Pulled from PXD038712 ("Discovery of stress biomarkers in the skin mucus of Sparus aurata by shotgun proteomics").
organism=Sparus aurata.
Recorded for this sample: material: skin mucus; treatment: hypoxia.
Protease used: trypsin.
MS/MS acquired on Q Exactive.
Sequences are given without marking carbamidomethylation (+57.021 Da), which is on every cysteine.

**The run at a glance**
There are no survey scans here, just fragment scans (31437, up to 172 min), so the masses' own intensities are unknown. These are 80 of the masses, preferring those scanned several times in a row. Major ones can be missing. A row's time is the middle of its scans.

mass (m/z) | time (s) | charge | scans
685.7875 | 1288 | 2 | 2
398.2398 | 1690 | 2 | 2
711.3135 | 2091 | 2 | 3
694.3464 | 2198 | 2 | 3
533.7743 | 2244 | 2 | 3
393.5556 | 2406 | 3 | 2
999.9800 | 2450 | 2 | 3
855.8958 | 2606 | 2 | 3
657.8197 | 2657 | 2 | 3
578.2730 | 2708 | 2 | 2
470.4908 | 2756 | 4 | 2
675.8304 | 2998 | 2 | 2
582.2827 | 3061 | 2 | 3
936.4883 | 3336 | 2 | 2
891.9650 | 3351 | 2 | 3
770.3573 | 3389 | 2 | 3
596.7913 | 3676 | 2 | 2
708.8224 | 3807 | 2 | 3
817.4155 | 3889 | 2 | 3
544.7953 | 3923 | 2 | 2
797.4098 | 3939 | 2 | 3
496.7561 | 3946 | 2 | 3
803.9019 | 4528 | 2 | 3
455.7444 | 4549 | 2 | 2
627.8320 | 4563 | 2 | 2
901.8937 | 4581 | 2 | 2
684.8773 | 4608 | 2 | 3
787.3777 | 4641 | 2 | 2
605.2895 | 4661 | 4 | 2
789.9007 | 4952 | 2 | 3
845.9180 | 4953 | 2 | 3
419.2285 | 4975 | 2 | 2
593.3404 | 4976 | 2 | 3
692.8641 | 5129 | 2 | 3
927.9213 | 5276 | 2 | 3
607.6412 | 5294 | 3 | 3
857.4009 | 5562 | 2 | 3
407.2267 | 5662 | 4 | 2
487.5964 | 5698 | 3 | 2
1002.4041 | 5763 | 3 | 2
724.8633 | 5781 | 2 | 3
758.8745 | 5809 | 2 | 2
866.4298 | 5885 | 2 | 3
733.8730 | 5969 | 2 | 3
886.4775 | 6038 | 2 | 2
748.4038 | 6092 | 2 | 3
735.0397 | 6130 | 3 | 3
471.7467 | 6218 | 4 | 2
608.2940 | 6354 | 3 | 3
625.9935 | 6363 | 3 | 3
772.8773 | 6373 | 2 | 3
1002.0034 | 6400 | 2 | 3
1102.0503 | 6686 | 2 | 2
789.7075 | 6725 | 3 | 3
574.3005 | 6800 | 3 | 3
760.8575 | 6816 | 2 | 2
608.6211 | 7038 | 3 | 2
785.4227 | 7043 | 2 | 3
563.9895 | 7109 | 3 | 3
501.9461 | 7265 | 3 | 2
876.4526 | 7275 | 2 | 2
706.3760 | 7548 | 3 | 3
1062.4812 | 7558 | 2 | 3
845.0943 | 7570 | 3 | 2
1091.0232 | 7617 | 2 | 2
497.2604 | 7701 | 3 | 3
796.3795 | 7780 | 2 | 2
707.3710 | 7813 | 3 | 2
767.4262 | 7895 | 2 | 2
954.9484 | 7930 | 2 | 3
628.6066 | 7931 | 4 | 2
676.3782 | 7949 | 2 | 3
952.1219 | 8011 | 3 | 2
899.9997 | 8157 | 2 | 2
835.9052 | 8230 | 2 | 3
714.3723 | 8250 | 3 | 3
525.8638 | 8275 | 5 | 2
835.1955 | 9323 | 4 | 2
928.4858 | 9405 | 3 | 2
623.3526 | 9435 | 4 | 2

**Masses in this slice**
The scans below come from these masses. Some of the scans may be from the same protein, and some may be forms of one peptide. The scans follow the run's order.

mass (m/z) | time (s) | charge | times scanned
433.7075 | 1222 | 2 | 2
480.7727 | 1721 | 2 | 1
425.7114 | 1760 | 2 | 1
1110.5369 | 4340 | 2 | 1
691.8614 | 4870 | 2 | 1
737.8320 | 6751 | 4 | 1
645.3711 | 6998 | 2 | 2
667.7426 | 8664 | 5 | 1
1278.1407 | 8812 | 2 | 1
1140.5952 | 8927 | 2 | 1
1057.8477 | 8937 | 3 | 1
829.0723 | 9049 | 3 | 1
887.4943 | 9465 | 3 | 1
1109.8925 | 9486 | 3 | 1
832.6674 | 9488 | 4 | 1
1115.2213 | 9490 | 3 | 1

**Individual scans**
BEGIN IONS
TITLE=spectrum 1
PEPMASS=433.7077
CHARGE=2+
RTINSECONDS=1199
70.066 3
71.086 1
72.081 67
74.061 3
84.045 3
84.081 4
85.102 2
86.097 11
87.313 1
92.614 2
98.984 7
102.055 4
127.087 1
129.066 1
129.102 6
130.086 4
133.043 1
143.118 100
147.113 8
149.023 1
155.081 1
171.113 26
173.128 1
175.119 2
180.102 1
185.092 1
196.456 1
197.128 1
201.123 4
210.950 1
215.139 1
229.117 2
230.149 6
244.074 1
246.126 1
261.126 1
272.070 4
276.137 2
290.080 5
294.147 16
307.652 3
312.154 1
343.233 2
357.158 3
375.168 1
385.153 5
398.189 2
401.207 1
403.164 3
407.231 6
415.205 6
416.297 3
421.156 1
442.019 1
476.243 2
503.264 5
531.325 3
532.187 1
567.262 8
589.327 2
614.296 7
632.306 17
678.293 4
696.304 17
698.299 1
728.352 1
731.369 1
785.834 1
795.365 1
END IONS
Ranked matches:
  AVECIM[+15.9949]K (0.99)
Source protein: Protein S100-A1-like (LOC115566668, A0A671W834)
Fragment matches:
immonium V: 72.081
immonium E-H2O: 84.045
immonium K-NH3: 84.081
immonium L/I: 86.097
immonium E: 102.055
y1-H2O: 129.102
y1-NH3: 130.086
immonium C(cam): 133.043
a2: 143.118
y1: 147.113
b2: 171.113
int VE-CO: 201.123
int VE: 229.117
y2-CH4SO: 230.149
int IM[+15.9949]: 261.126
int EC-H2O: 272.070
y2-H2O: 276.137
int EC: 290.080
y2: 294.147
y3-CH4SO: 343.233
int ECI-H2O: 385.153
y6 2+: 398.189
int ECI: 403.164
y3: 407.231
int CIM[+15.9949]: 421.156
y4-CH4SO: 503.264
y4: 567.262
y5-CH4SO: 632.306
y5-H2O: 678.293
y5: 696.304
y6-CH4SO: 731.369
y6: 795.365

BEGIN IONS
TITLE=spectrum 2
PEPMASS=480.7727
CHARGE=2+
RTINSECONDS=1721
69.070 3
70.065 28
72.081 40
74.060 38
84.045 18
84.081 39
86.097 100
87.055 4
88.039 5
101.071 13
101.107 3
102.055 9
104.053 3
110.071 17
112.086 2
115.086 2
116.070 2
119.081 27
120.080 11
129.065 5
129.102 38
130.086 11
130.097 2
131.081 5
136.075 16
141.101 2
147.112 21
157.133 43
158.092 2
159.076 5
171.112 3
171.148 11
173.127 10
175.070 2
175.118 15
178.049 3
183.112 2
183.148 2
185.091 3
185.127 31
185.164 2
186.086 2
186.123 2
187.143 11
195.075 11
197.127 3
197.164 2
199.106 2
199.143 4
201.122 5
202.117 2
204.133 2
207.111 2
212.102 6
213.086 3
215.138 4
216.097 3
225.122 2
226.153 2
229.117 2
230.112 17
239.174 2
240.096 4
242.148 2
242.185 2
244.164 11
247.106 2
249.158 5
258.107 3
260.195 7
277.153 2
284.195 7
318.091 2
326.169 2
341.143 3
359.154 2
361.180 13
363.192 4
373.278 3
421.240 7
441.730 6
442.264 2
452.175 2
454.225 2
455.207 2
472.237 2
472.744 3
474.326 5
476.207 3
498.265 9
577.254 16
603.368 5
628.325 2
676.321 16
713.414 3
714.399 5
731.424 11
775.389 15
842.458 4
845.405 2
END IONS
Ranked matches:
  TQQETLLK (0.99)
Source protein: 26S proteasome non-ATPase regulatory subunit 2 (PSMD2, A0A671XK60)
Fragment matches:
a1: 74.060
immonium E-H2O: 84.045
immonium K-NH3: 84.081
immonium L/I: 86.097
immonium Q: 101.071
immonium K: 101.107
immonium E: 102.055
y1-H2O: 129.102
y1-NH3: 130.086
y1: 147.112
a2: 202.117
b2-H2O: 212.102
b2-NH3: 213.086
b2: 230.112
y2-H2O: 242.185
y2: 260.195
b3-NH3: 341.143
int QET: 359.154
y3: 373.278
y7-H2O 2+: 421.240
int QETL: 472.237
y4: 474.326
y5: 603.368
y6-H2O: 713.414
y6-NH3: 714.399
y6: 731.424
y7-NH3: 842.458

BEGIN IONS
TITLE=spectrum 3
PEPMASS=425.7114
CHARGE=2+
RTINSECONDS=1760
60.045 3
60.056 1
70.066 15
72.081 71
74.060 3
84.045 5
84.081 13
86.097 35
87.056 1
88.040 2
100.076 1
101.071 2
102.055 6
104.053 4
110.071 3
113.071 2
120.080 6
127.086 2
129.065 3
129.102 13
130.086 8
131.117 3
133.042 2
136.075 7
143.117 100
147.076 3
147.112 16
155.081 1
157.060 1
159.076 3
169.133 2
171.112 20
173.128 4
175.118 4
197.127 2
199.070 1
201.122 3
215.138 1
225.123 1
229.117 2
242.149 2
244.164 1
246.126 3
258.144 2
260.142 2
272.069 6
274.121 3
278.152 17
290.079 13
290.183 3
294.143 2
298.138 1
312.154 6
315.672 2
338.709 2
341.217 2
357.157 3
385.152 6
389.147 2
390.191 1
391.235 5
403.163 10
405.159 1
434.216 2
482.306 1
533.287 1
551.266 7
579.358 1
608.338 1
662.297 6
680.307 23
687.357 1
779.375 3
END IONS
Relative to scan 1, this peptide measures about 15.99 Da lighter. Shared peaks include scan 1's b2 and y1. Moved by the same mass: that scan's y2 to 278.152, y3 to 391.235, y4 to 551.266, y5 to 680.307, y6 to 779.375.
Ranked matches:
  AVECIMK (0.99)
Source protein: Protein S100-A1-like (LOC115566668, A0A671W834)
Fragment matches:
immonium V: 72.081
immonium E-H2O: 84.045
immonium K-NH3: 84.081
immonium L/I: 86.097
immonium E: 102.055
immonium M: 104.053
y1-H2O: 129.102
y1-NH3: 130.086
immonium C(cam): 133.042
a2: 143.117
y1: 147.112
b2: 171.112
int VE-CO: 201.122
int VE: 229.117
int CI-CO: 246.126
y2-H2O: 260.142
int EC-H2O: 272.069
int CI: 274.121
y2: 278.152
int EC: 290.079
int ECI-H2O: 385.152
int VEC: 389.147
y6 2+: 390.191
y3: 391.235
int ECI: 403.163
int CIM: 405.159
y4: 551.266
y5-H2O: 662.297
y5: 680.307
y6: 779.375

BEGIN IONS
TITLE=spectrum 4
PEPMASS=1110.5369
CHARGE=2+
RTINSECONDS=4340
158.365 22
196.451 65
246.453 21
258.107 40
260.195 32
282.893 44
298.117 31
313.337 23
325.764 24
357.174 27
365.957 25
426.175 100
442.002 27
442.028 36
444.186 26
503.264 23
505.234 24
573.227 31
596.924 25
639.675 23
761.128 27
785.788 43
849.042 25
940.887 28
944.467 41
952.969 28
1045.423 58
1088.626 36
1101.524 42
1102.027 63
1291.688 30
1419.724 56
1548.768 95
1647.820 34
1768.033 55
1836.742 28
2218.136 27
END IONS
Ranked matches:
  EWQEVEESDKTQQETLLK (0.90)
Source protein: 26S proteasome non-ATPase regulatory subunit 2 (PSMD2, A0A671XK60)
Fragment matches:
int QE: 258.107
y2: 260.195
b2-H2O: 298.117
int QEV: 357.174
b3-H2O: 426.175
b3: 444.186
b4: 573.227
y16 2+: 952.969
y9: 1088.626
p-H2O 2+: 1101.524
p-NH3 2+: 1102.027
y12: 1419.724
y13: 1548.768
y14: 1647.820

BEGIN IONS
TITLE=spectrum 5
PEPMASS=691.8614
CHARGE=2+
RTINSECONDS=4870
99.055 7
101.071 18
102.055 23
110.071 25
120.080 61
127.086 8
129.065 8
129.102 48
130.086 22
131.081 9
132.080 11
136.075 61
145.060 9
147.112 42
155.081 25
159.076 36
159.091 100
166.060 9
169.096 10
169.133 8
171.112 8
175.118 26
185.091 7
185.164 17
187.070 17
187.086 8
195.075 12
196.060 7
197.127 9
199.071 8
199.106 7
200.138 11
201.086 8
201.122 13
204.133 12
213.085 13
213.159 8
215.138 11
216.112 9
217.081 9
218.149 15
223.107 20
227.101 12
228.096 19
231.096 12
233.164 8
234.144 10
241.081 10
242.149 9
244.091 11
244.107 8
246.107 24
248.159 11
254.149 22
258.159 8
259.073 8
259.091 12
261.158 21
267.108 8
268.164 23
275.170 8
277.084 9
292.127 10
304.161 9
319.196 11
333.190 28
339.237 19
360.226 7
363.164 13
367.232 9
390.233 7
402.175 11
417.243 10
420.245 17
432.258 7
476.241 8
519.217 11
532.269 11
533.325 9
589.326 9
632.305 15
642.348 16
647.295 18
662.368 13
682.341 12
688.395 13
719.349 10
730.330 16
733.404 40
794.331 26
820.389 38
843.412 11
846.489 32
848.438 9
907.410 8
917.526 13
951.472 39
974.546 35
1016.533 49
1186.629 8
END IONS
Ranked matches:
  TGSYGALAEITATK (0.99)
Source protein: Protein phosphatase 1 regulatory subunit (PPP1R12A, A0A671XEX0)
Fragment matches:
immonium E: 102.055
y1-H2O: 129.102
y1-NH3: 130.086
a2: 131.081
immonium Y: 136.075
y1: 147.112
b2: 159.076
b3-H2O: 228.096
int GAL: 242.149
b3: 246.107
y2: 248.159
int YGA: 292.127
y3: 319.196
y4: 420.245
b6-H2O: 519.217
y5: 533.325
b7-H2O: 632.305
y6: 662.368
y7: 733.404
y8: 846.489
y9: 917.526
y10: 974.546
Looks chimeric with: GSTDNLM[+15.9949]DDIER (2+), giving b2 145.060, y1 175.118, y2 304.161, y3 417.243, y4 532.269, y5 647.295, y6 794.331, y7 907.410

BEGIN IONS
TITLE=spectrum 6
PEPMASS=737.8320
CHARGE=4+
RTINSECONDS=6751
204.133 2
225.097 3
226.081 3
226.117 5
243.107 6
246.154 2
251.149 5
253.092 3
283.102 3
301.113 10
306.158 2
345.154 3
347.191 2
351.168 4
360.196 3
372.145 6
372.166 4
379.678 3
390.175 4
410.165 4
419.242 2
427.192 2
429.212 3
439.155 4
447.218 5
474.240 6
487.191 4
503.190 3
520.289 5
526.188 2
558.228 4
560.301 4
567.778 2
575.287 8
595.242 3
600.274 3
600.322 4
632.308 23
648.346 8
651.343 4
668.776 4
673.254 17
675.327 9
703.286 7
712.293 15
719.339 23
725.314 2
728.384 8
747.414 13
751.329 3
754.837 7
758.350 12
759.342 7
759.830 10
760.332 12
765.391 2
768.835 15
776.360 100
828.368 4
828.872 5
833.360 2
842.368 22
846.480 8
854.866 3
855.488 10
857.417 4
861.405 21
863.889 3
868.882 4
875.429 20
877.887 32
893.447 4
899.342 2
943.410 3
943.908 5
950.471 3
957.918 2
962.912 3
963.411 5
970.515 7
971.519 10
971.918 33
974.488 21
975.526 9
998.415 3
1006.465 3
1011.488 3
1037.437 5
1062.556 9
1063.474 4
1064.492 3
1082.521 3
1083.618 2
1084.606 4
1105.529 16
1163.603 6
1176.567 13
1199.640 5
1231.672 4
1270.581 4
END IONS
Ranked matches:
  FSHDADPEVSHNSIFAMGMVGSGTNNAR (0.99)
Source protein: 26S proteasome non-ATPase regulatory subunit 2 (PSMD2, A0A671XK60)
Fragment matches:
int SH: 225.097
y2: 246.154
int HD: 253.092
int GMVG: 345.154
y7-H2O 2+: 351.168
y3: 360.196
b3: 372.166
y8-H2O 2+: 379.678
y9-H2O 2+: 429.212
int HDAD: 439.155
y4: 474.240
b4: 487.191
b5: 558.228
y5: 575.287
y6: 632.308
b12 2+: 668.776
b6: 673.254
b13-H2O 2+: 703.286
b13 2+: 712.293
y7: 719.339
y8-H2O: 758.350
b14-H2O 2+: 759.830
b14-H2O 2+ M+1: 760.332
b14 2+: 768.835
y8: 776.360
b15-H2O 2+: 833.360
b15 2+: 842.368
y9-H2O: 857.417
b16-H2O 2+: 868.882
y9: 875.429
b16 2+: 877.887
b8: 899.342
b17 2+: 943.410
b17 2+ M+1: 943.908
b18-H2O 2+: 962.912
b18-NH3 2+: 963.411
b18 2+: 971.918
b9: 998.415
y10: 1006.465
b19 2+: 1037.437

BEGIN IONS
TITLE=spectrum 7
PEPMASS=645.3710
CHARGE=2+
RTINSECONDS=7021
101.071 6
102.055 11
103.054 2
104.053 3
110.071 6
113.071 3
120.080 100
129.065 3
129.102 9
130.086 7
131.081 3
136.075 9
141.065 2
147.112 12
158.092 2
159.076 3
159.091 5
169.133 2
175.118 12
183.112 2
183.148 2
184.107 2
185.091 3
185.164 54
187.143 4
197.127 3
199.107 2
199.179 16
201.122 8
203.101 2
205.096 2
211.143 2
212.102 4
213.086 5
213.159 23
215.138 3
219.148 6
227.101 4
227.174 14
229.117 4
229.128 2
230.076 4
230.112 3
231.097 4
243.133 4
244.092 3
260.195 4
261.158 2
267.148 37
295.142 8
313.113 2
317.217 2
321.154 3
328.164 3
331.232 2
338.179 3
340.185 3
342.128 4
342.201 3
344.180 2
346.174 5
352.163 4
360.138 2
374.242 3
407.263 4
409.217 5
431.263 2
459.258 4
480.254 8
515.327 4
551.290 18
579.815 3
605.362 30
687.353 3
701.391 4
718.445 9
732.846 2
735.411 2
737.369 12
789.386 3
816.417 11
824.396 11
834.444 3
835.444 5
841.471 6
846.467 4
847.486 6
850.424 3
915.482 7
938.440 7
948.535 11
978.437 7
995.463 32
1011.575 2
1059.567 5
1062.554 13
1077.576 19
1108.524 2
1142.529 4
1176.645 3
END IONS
Ranked matches:
  LVETELPTFLK (0.99)
Source protein: Protein S100-A1-like (LOC115566668, A0A671W834)
Fragment matches:
immonium E: 102.055
immonium F: 120.080
y1-H2O: 129.102
y1-NH3: 130.086
y1: 147.112
a2: 185.164
b2: 213.159
y2: 260.195
int PTF-H2O: 328.164
int ELP: 340.185
int ETE-H2O: 342.128
b3: 342.201
int TEL: 344.180
int PTF: 346.174
int ETE: 360.138
y3: 407.263
int LPTF: 459.258
y10-H2O 2+: 579.815
y5: 605.362
y6: 718.445
y7: 847.486
y8: 948.535
y9-H2O: 1059.567
y9: 1077.576
y10: 1176.645

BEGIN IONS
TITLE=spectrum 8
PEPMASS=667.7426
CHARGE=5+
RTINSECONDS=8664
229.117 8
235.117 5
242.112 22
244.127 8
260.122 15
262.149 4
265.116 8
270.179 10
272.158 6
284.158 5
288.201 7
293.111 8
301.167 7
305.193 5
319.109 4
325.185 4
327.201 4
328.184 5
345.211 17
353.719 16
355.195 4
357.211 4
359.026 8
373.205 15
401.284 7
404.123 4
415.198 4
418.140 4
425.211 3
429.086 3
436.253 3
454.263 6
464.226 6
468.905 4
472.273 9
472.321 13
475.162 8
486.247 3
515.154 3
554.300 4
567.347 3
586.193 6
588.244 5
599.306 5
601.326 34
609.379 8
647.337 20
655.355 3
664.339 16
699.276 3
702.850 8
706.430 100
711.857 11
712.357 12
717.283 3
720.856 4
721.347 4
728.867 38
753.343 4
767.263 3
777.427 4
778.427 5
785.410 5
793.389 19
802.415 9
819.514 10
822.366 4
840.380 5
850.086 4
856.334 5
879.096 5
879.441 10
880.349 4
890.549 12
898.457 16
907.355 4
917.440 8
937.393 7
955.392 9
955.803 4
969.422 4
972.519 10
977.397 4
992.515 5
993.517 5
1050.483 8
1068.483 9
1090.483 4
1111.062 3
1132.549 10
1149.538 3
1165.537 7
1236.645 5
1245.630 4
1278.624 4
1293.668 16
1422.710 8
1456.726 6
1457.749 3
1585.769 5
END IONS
Ranked matches: unassigned

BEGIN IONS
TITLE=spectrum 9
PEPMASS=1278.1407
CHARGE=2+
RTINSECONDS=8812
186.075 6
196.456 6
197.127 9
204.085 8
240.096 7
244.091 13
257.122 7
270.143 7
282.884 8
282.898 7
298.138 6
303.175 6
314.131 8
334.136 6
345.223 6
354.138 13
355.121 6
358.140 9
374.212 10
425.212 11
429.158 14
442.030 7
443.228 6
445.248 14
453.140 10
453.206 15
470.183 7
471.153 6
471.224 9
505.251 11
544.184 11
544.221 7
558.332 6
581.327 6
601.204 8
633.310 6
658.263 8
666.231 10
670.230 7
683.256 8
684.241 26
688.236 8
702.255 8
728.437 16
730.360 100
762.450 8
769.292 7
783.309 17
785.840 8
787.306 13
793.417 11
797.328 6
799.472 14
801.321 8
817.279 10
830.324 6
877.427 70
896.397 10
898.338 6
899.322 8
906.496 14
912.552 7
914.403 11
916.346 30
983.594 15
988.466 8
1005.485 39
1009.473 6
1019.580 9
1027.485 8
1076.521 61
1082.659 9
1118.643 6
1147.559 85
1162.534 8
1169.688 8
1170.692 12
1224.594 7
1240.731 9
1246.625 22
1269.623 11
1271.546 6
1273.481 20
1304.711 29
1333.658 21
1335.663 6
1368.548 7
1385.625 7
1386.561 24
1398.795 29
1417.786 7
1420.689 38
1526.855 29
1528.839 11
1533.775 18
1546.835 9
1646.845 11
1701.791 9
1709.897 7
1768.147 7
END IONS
Ranked matches:
  YCTFNDDIQGTASVALAGLLAAQR (0.90)
Source protein: Malic enzyme (ME2, A0A671UBY2)
Fragment matches:
y2: 303.175
y3: 374.212
y4: 445.248
y5: 558.332
y7: 728.437
y8: 799.472
y9: 912.552
y10: 983.594
y11: 1082.659
y12: 1169.688
y12 M+1: 1170.692
y13: 1240.731
b12-H2O: 1368.548
b12: 1386.561
y15: 1398.795
y16: 1526.855
Looks chimeric with: VAEDENEEPMEIPSEDDGTVLLSSVAAQFPGACGLR (3+), giving y3 345.223, y4 505.251, b5 544.221, y6 633.310, b6 658.263, y7 730.360, b7 787.306, y8 877.427, b8 916.346, y9 1005.485, y10 1076.521, y11 1147.559, y12 1246.625, b11 1273.481, y13 1333.658, y14 1420.689, y15 1533.775

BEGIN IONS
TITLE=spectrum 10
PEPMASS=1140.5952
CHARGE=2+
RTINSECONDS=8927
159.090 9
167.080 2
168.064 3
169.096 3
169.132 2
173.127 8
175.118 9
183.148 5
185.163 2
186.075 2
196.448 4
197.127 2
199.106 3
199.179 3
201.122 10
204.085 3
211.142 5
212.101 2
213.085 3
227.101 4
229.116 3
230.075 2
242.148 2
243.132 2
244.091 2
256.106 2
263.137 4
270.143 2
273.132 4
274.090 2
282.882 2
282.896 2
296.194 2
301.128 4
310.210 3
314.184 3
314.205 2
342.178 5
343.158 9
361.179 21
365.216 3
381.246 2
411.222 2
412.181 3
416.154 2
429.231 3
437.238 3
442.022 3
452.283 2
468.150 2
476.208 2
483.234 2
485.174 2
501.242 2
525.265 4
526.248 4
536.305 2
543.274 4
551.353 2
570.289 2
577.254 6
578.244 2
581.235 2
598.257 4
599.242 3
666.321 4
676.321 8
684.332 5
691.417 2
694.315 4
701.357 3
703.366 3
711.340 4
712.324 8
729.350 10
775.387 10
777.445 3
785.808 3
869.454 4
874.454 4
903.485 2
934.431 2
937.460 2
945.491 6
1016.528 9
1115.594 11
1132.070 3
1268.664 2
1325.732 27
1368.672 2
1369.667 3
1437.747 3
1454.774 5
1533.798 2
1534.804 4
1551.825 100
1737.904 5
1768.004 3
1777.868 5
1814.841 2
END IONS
Ranked matches:
  SILDNWPEPIVAAVVVTDGER (0.99)
Source protein: Malic enzyme (ME2, A0A671UBY2)
Fragment matches:
immonium W: 159.090
a2: 173.127
y1: 175.118
int PI-CO: 183.148
int PE-CO: 199.106
b2: 201.122
int PI: 211.142
int PE: 227.101
int LD: 229.116
int DN: 230.075
int VAA: 242.148
int NW-CO: 273.132
b3-H2O: 296.194
int NW: 301.128
int PIV: 310.210
b3: 314.205
int LDN: 343.158
y3: 361.179
int PIVA: 381.246
b4-H2O: 411.222
int DNW: 416.154
b4: 429.231
int PEPI: 437.238
int PIVAA: 452.283
y4: 476.208
b5-H2O: 525.265
b5-NH3: 526.248
int PEPIV: 536.305
b5: 543.274
int PIVAAV: 551.353
y5: 577.254
y6: 676.321
a6: 701.357
b6-H2O: 711.340
b6-NH3: 712.324
b6: 729.350
y7: 775.387
y16 2+: 869.454
y8: 874.454
y9: 945.491
y10: 1016.528
y11: 1115.594
p-NH3 2+: 1132.070
y13: 1325.732
y14-NH3: 1437.747
y14: 1454.774
y15-NH3: 1534.804
y15: 1551.825
y16: 1737.904

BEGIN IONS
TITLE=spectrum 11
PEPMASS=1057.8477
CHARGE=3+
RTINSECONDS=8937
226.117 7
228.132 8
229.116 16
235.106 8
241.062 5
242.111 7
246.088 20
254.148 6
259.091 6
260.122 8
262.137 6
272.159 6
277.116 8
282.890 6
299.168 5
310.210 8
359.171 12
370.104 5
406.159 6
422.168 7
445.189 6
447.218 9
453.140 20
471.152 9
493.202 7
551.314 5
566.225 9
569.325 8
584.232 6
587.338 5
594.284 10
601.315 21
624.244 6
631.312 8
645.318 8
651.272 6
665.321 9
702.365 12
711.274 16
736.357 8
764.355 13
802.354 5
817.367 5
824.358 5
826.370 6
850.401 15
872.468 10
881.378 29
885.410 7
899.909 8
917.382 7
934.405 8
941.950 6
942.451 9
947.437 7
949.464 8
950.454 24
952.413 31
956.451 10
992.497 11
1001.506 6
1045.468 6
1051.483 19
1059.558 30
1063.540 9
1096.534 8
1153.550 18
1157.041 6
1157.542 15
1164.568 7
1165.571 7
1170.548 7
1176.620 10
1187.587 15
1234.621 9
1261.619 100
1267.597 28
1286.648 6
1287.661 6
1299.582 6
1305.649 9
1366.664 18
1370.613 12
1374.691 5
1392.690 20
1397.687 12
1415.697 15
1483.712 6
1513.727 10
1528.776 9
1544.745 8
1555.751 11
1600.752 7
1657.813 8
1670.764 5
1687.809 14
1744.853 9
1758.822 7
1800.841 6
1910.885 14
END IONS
Ranked matches:
  DLDTNKDDKLSFEEFLPLVAGLSMACDK (0.99)
Source protein: Protein S100-A1-like (LOC115566668, A0A671W834)
Fragment matches:
int VAG: 228.132
b2: 229.116
y2: 262.137
int PLV: 310.210
int FEE: 406.159
y3: 422.168
b4: 445.189
y4: 493.202
y5: 624.244
y12 2+: 631.312
y6: 711.274
b7: 802.354
b14-NH3 2+: 817.367
y7: 824.358
y8: 881.378
b8: 917.382
y9-H2O: 934.405
b16-NH3 2+: 947.437
y9: 952.413
b9: 1045.468
y10: 1051.483
y11: 1164.568
b21-H2O 2+: 1165.571
y12: 1261.619
b25-H2O 2+: 1366.664
y13: 1374.691
b16: 1910.885

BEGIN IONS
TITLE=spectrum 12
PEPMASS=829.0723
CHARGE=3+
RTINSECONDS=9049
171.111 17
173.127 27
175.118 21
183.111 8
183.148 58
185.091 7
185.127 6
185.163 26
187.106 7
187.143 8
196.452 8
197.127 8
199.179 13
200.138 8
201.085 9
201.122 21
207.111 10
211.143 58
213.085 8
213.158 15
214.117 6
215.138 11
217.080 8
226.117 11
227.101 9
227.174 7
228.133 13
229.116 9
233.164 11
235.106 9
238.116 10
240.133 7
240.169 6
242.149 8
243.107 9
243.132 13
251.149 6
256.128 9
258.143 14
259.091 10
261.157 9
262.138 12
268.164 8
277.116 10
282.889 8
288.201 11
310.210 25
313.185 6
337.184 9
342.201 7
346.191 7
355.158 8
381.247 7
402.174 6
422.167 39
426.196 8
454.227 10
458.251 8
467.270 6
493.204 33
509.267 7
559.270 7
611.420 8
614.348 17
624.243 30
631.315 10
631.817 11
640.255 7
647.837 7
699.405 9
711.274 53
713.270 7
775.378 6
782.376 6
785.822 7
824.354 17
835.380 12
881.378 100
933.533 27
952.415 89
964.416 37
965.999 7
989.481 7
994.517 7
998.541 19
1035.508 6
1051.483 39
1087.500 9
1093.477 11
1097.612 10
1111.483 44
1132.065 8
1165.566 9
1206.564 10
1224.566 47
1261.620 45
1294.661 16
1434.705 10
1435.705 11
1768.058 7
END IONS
Relative to scan 11, the neutral mass is about 686.33 Da lighter. Shared peaks include scan 11's y5, y6, y7, y8, y9, y10, y12 and y12 2+. Moved by the same mass: scan 11's b16 to 1224.566 (b10 here).
Ranked matches:
  DDKLSFEEFLPLVAGLSMACDK (0.99)
Source protein: Protein S100-A1-like (LOC115566668, A0A671W834)
Fragment matches:
int VA: 171.111
int LS-CO: 173.127
int LS-H2O: 183.111
int LP-CO: 183.148
int LV-CO: 185.163
int LS: 201.122
int SF-CO: 207.111
int LP: 211.143
int LV: 213.158
int VAG: 228.133
int FL-CO: 233.164
int SF: 235.106
int GLS-H2O: 240.133
int AGL: 242.149
int GLS: 258.143
int EE: 259.091
int FL: 261.157
y2: 262.138
int FE: 277.116
int PLV: 310.210
int PLVA: 381.247
y3: 422.167
b4-H2O: 454.227
y4: 493.204
b5: 559.270
y5: 624.243
y12 2+: 631.315
y12 2+ M+1: 631.817
y6: 711.274
y7: 824.354
b7: 835.380
y8: 881.378
y9: 952.415
b8: 964.416
y10: 1051.483
b9-H2O: 1093.477
b9: 1111.483
b10-H2O: 1206.564
b10: 1224.566
y12: 1261.620
b12: 1434.705
b12 M+1: 1435.705

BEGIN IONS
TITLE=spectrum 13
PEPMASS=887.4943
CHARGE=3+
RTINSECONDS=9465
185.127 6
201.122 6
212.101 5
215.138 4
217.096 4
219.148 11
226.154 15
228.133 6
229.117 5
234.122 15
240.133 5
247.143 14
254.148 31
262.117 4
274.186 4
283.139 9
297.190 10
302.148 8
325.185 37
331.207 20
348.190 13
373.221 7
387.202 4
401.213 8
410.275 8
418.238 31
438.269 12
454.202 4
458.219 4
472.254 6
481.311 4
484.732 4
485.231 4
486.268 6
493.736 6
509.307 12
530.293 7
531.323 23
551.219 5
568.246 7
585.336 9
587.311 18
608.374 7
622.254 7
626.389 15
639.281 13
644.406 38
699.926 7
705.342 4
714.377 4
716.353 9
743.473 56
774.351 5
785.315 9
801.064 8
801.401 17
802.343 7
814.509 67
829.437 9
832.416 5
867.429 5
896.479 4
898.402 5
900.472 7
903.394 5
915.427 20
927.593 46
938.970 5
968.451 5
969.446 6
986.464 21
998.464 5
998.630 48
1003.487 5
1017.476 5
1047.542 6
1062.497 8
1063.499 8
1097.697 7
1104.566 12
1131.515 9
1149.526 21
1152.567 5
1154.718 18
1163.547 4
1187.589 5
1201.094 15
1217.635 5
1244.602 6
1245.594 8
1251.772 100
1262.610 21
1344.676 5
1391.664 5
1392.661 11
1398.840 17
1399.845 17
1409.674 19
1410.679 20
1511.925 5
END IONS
Ranked matches:
  VFTPGQGNNAYIFPGVALAVILSGVR (0.99)
Source protein: Malic enzyme (ME2, A0A671UBY2)
Fragment matches:
int AL: 185.127
int LS: 201.122
a2: 219.148
int GVA: 228.133
b2: 247.143
int PGV: 254.148
y2: 274.186
int PGQ: 283.139
int FPG: 302.148
int PGVA: 325.185
y3: 331.207
b3: 348.190
y4-NH3: 401.213
y4: 418.238
int PGVAL: 438.269
int PGQGN: 454.202
int PGVALA: 509.307
y5: 531.323
int PGQGNN: 568.246
y13 2+: 626.389
y6: 644.406
y14 2+: 699.926
y7: 743.473
y8: 814.509
b9-NH3: 898.402
b9: 915.427
y9: 927.593
b10-H2O: 968.451
b10-NH3: 969.446
b10: 986.464
y10: 998.630
y11: 1097.697
b11-H2O: 1131.515
b11: 1149.526
y12: 1154.718
b12-H2O: 1244.602
b12-NH3: 1245.594
y13: 1251.772
b12: 1262.610
b13-H2O: 1391.664
b13-NH3: 1392.661
y14: 1398.840
y14 M+1: 1399.845
b13: 1409.674
b13 M+1: 1410.679
y15: 1511.925

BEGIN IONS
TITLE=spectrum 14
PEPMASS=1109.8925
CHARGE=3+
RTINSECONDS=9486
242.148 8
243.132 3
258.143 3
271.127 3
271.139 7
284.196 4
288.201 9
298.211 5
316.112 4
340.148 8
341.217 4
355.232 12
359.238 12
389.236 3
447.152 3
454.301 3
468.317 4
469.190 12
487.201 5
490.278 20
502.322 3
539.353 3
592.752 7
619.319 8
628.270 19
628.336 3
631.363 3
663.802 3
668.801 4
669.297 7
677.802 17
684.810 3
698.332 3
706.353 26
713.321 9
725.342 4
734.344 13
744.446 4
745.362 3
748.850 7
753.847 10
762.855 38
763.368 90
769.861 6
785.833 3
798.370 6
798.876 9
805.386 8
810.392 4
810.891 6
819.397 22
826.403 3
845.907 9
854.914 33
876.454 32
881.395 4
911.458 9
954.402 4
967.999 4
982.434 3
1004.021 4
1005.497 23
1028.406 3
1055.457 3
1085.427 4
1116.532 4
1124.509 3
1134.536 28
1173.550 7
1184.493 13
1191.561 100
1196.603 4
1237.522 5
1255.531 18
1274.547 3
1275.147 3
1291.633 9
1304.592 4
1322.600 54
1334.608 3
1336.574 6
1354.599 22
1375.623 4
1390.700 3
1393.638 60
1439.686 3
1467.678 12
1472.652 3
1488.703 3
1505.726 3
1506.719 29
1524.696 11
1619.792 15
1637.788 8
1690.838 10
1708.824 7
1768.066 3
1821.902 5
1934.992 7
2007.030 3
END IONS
Ranked matches:
  ETAADMGSHQGVAVLGIALIAMGEEIGSEMALR (0.90)
Source protein: 26S proteasome non-ATPase regulatory subunit 2 (PSMD2, A0A671XK60)
Fragment matches:
int GIA: 242.148
int EI: 243.132
int IGS: 258.143
int AVL: 284.196
y2: 288.201
int IAL: 298.211
int GEE: 316.112
int AVLG: 341.217
int LGIA: 355.232
y3: 359.238
int MGEE: 447.152
y4: 490.278
b12 2+: 592.752
y5: 619.319
b13 2+: 628.270
b14-H2O 2+: 668.801
b14-H2O 2+ M+1: 669.297
b14 2+: 677.802
y6: 706.353
b15-H2O 2+: 725.342
b15 2+: 734.344
y7-H2O: 745.362
b16-H2O 2+: 753.847
b16 2+: 762.855
y7: 763.368
b17-H2O 2+: 810.392
b17-NH3 2+: 810.891
b17 2+: 819.397
b18-H2O 2+: 845.907
b18 2+: 854.914
y8: 876.454
b19 2+: 911.458
b20 2+: 967.999
y9: 1005.497
b10: 1028.406
b11: 1085.427
y10-H2O: 1116.532
y10: 1134.536
y11-H2O: 1173.550
b12: 1184.493
y11: 1191.561
b13-H2O: 1237.522
b13: 1255.531
y12-H2O: 1304.592
y12: 1322.600
b14: 1354.599
y13-H2O: 1375.623
y13: 1393.638
a15: 1439.686
b15: 1467.678
y14-H2O: 1488.703
y14: 1506.719
b16: 1524.696
y15: 1619.792
b17: 1637.788
y16: 1690.838
b18: 1708.824
b19: 1821.902
b20: 1934.992

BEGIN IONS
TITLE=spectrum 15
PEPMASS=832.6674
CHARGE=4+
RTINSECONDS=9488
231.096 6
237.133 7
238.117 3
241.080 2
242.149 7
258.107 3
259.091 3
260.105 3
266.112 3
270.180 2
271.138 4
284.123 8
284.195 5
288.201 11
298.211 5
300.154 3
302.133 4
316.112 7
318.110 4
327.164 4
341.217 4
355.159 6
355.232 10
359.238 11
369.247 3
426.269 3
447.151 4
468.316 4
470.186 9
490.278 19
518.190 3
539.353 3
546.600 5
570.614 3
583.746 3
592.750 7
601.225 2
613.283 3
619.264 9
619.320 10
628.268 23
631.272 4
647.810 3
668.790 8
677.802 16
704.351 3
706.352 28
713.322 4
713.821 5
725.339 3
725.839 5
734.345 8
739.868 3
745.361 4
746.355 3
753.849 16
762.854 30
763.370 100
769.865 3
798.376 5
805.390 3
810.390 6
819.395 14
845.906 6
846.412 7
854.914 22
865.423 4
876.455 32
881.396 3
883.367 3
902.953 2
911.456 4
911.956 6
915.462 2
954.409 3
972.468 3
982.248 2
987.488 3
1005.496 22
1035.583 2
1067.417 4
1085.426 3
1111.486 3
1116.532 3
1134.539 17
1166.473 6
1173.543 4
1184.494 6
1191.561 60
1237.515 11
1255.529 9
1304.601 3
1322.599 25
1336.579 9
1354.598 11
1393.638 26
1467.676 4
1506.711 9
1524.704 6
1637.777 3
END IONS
Same neutral mass as scan 14, in a different charge state and at about the same time. Recurring here: scan 14's y7, y8, y9, y10, y11, y12, y13 and y14.
Ranked matches:
  ETAADMGSHQGVAVLGIALIAMGEEIGSEMALR (0.99)
Source protein: 26S proteasome non-ATPase regulatory subunit 2 (PSMD2, A0A671XK60)
Fragment matches:
b2: 231.096
int EE-H2O: 241.080
int GIA: 242.149
int AAD: 258.107
int EE: 259.091
int AMG: 260.105
int VAV: 270.180
b3-H2O: 284.123
int AVL: 284.195
y2: 288.201
int IAL: 298.211
int EIG: 300.154
b3: 302.133
int GEE: 316.112
int ADM: 318.110
int AVLG: 341.217
b4-H2O: 355.159
int LGIA: 355.232
y3: 359.238
int ALIA: 369.247
int MGEE: 447.151
b5-H2O: 470.186
y4: 490.278
b12-H2O 2+: 583.746
b12 2+: 592.750
b6-H2O: 601.225
b13-H2O 2+: 619.264
y5: 619.320
b13 2+: 628.268
b14-H2O 2+: 668.790
b14 2+: 677.802
y6: 706.352
b15-H2O 2+: 725.339
b15-H2O 2+ M+1: 725.839
b15 2+: 734.345
y7-H2O: 745.361
b16-H2O 2+: 753.849
b16 2+: 762.854
y7: 763.370
b17-H2O 2+: 810.390
b17 2+: 819.395
b18-H2O 2+: 845.906
b18-H2O 2+ M+1: 846.412
b18 2+: 854.914
y8: 876.455
b19 2+: 911.456
b19 2+ M+1: 911.956
y9-H2O: 987.488
y9: 1005.496
b11-H2O: 1067.417
b11: 1085.426
y10-H2O: 1116.532
y10: 1134.539
b12-H2O: 1166.473
y11-H2O: 1173.543
b12: 1184.494
y11: 1191.561
b13-H2O: 1237.515
b13: 1255.529
y12: 1322.599
b14-H2O: 1336.579
b14: 1354.598
y13: 1393.638
b15: 1467.676
y14: 1506.711
b16: 1524.704
b17: 1637.777

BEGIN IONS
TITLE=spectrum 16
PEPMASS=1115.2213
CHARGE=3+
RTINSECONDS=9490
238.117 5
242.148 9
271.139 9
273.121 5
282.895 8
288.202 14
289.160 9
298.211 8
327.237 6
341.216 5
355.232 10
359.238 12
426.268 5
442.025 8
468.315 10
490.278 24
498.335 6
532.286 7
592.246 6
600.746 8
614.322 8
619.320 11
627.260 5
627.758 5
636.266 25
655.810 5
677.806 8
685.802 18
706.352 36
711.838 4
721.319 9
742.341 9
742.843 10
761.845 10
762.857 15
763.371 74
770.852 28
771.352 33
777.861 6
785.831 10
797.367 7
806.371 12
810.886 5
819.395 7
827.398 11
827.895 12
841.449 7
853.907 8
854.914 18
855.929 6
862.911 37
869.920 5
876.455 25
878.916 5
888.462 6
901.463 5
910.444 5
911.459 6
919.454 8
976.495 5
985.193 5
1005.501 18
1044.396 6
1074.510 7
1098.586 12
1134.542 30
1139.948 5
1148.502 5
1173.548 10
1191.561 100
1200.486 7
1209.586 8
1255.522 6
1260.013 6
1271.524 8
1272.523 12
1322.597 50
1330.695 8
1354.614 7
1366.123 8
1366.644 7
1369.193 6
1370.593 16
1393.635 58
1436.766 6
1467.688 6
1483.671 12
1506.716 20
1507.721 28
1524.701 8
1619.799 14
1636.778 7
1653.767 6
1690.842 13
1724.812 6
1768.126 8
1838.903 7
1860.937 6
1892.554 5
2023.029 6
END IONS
Against scan 14, the neutral mass is about 15.99 Da heavier. The peaks in common include that scan's y9, y10, y11, y12, y13, y14, y15 and y16. Shifted by that mass, divided by the ion's charge: that scan's b10 to 1044.396, b12 to 1200.486, b12 2+ to 600.746, b13 to 1271.524, b13 2+ to 636.266.
Ranked matches:
  ETAADM[+15.9949]GSHQGVAVLGIALIAMGEEIGSEMALR (0.98)
Source protein: 26S proteasome non-ATPase regulatory subunit 2 (PSMD2, A0A671XK60)
Fragment matches:
int GIA: 242.148
y2: 288.202
int IAL: 298.211
int AVLG: 341.216
int LGIA: 355.232
y3: 359.238
y4: 490.278
b12 2+: 600.746
y5: 619.320
b13-H2O 2+: 627.260
b13-NH3 2+: 627.758
b13 2+: 636.266
b14 2+: 685.802
y6: 706.352
b15 2+: 742.341
b15 2+ M+1: 742.843
b16-H2O 2+: 761.845
y7: 763.371
b16 2+: 770.852
b16 2+ M+1: 771.352
b17 2+: 827.398
b17 2+ M+1: 827.895
b18-H2O 2+: 853.907
b18 2+: 862.911
y8: 876.455
b19-H2O 2+: 910.444
b19 2+: 919.454
y9: 1005.501
b10: 1044.396
y10: 1134.542
y11-H2O: 1173.548
y11: 1191.561
b12: 1200.486
b13: 1271.524
b13 M+1: 1272.523
y12: 1322.597
b14: 1370.593
y13: 1393.635
b15: 1483.671
y14: 1506.716
y14 M+1: 1507.721
y15: 1619.799
b17: 1653.767
y16: 1690.842
b18: 1724.812
y18: 1860.937

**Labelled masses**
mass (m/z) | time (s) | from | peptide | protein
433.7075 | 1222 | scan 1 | AVECIM[+15.9949]K | Protein S100-A1-like (A0A671W834)
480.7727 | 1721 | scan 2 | TQQETLLK | PSMD2
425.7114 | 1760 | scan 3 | AVECIMK | Protein S100-A1-like (A0A671W834)
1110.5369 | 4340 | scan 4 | EWQEVEESDKTQQETLLK | PSMD2
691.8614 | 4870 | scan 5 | TGSYGALAEITATK | PPP1R12A
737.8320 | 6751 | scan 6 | FSHDADPEVSHNSIFAMGMVGSGTNNAR | PSMD2
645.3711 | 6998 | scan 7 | LVETELPTFLK | Protein S100-A1-like (A0A671W834)
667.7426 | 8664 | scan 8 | not assigned | -
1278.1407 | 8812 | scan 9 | YCTFNDDIQGTASVALAGLLAAQR | ME2
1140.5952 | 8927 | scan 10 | SILDNWPEPIVAAVVVTDGER | ME2
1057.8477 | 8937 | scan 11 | DLDTNKDDKLSFEEFLPLVAGLSMACDK | Protein S100-A1-like (A0A671W834)
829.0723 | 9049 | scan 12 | DDKLSFEEFLPLVAGLSMACDK | Protein S100-A1-like (A0A671W834)
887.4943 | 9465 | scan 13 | VFTPGQGNNAYIFPGVALAVILSGVR | ME2
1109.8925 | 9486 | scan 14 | ETAADMGSHQGVAVLGIALIAMGEEIGSEMALR | PSMD2
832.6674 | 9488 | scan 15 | ETAADMGSHQGVAVLGIALIAMGEEIGSEMALR | PSMD2
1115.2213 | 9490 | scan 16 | ETAADM[+15.9949]GSHQGVAVLGIALIAMGEEIGSEMALR | PSMD2

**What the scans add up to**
- Scans 1, 3, 7, 11 and 12: 4 peptides of Protein S100-A1-like (LOC115566668, A0A671W834). These scans cover residues 107-117 and 124-158 of its 169 residues.
- Scans 2, 4, 6, 14, 15 and 16: 4 peptides of 26S proteasome non-ATPase regulatory subunit 2 (PSMD2, A0A671XK60). These scans cover residues 136-153, 610-642 and 682-709 of its 877 residues.
- Scans 9, 10 and 13: 3 peptides of Malic enzyme (ME2, A0A671UBY2). These scans cover residues 148-168, 276-299 and 461-486 of its 584 residues.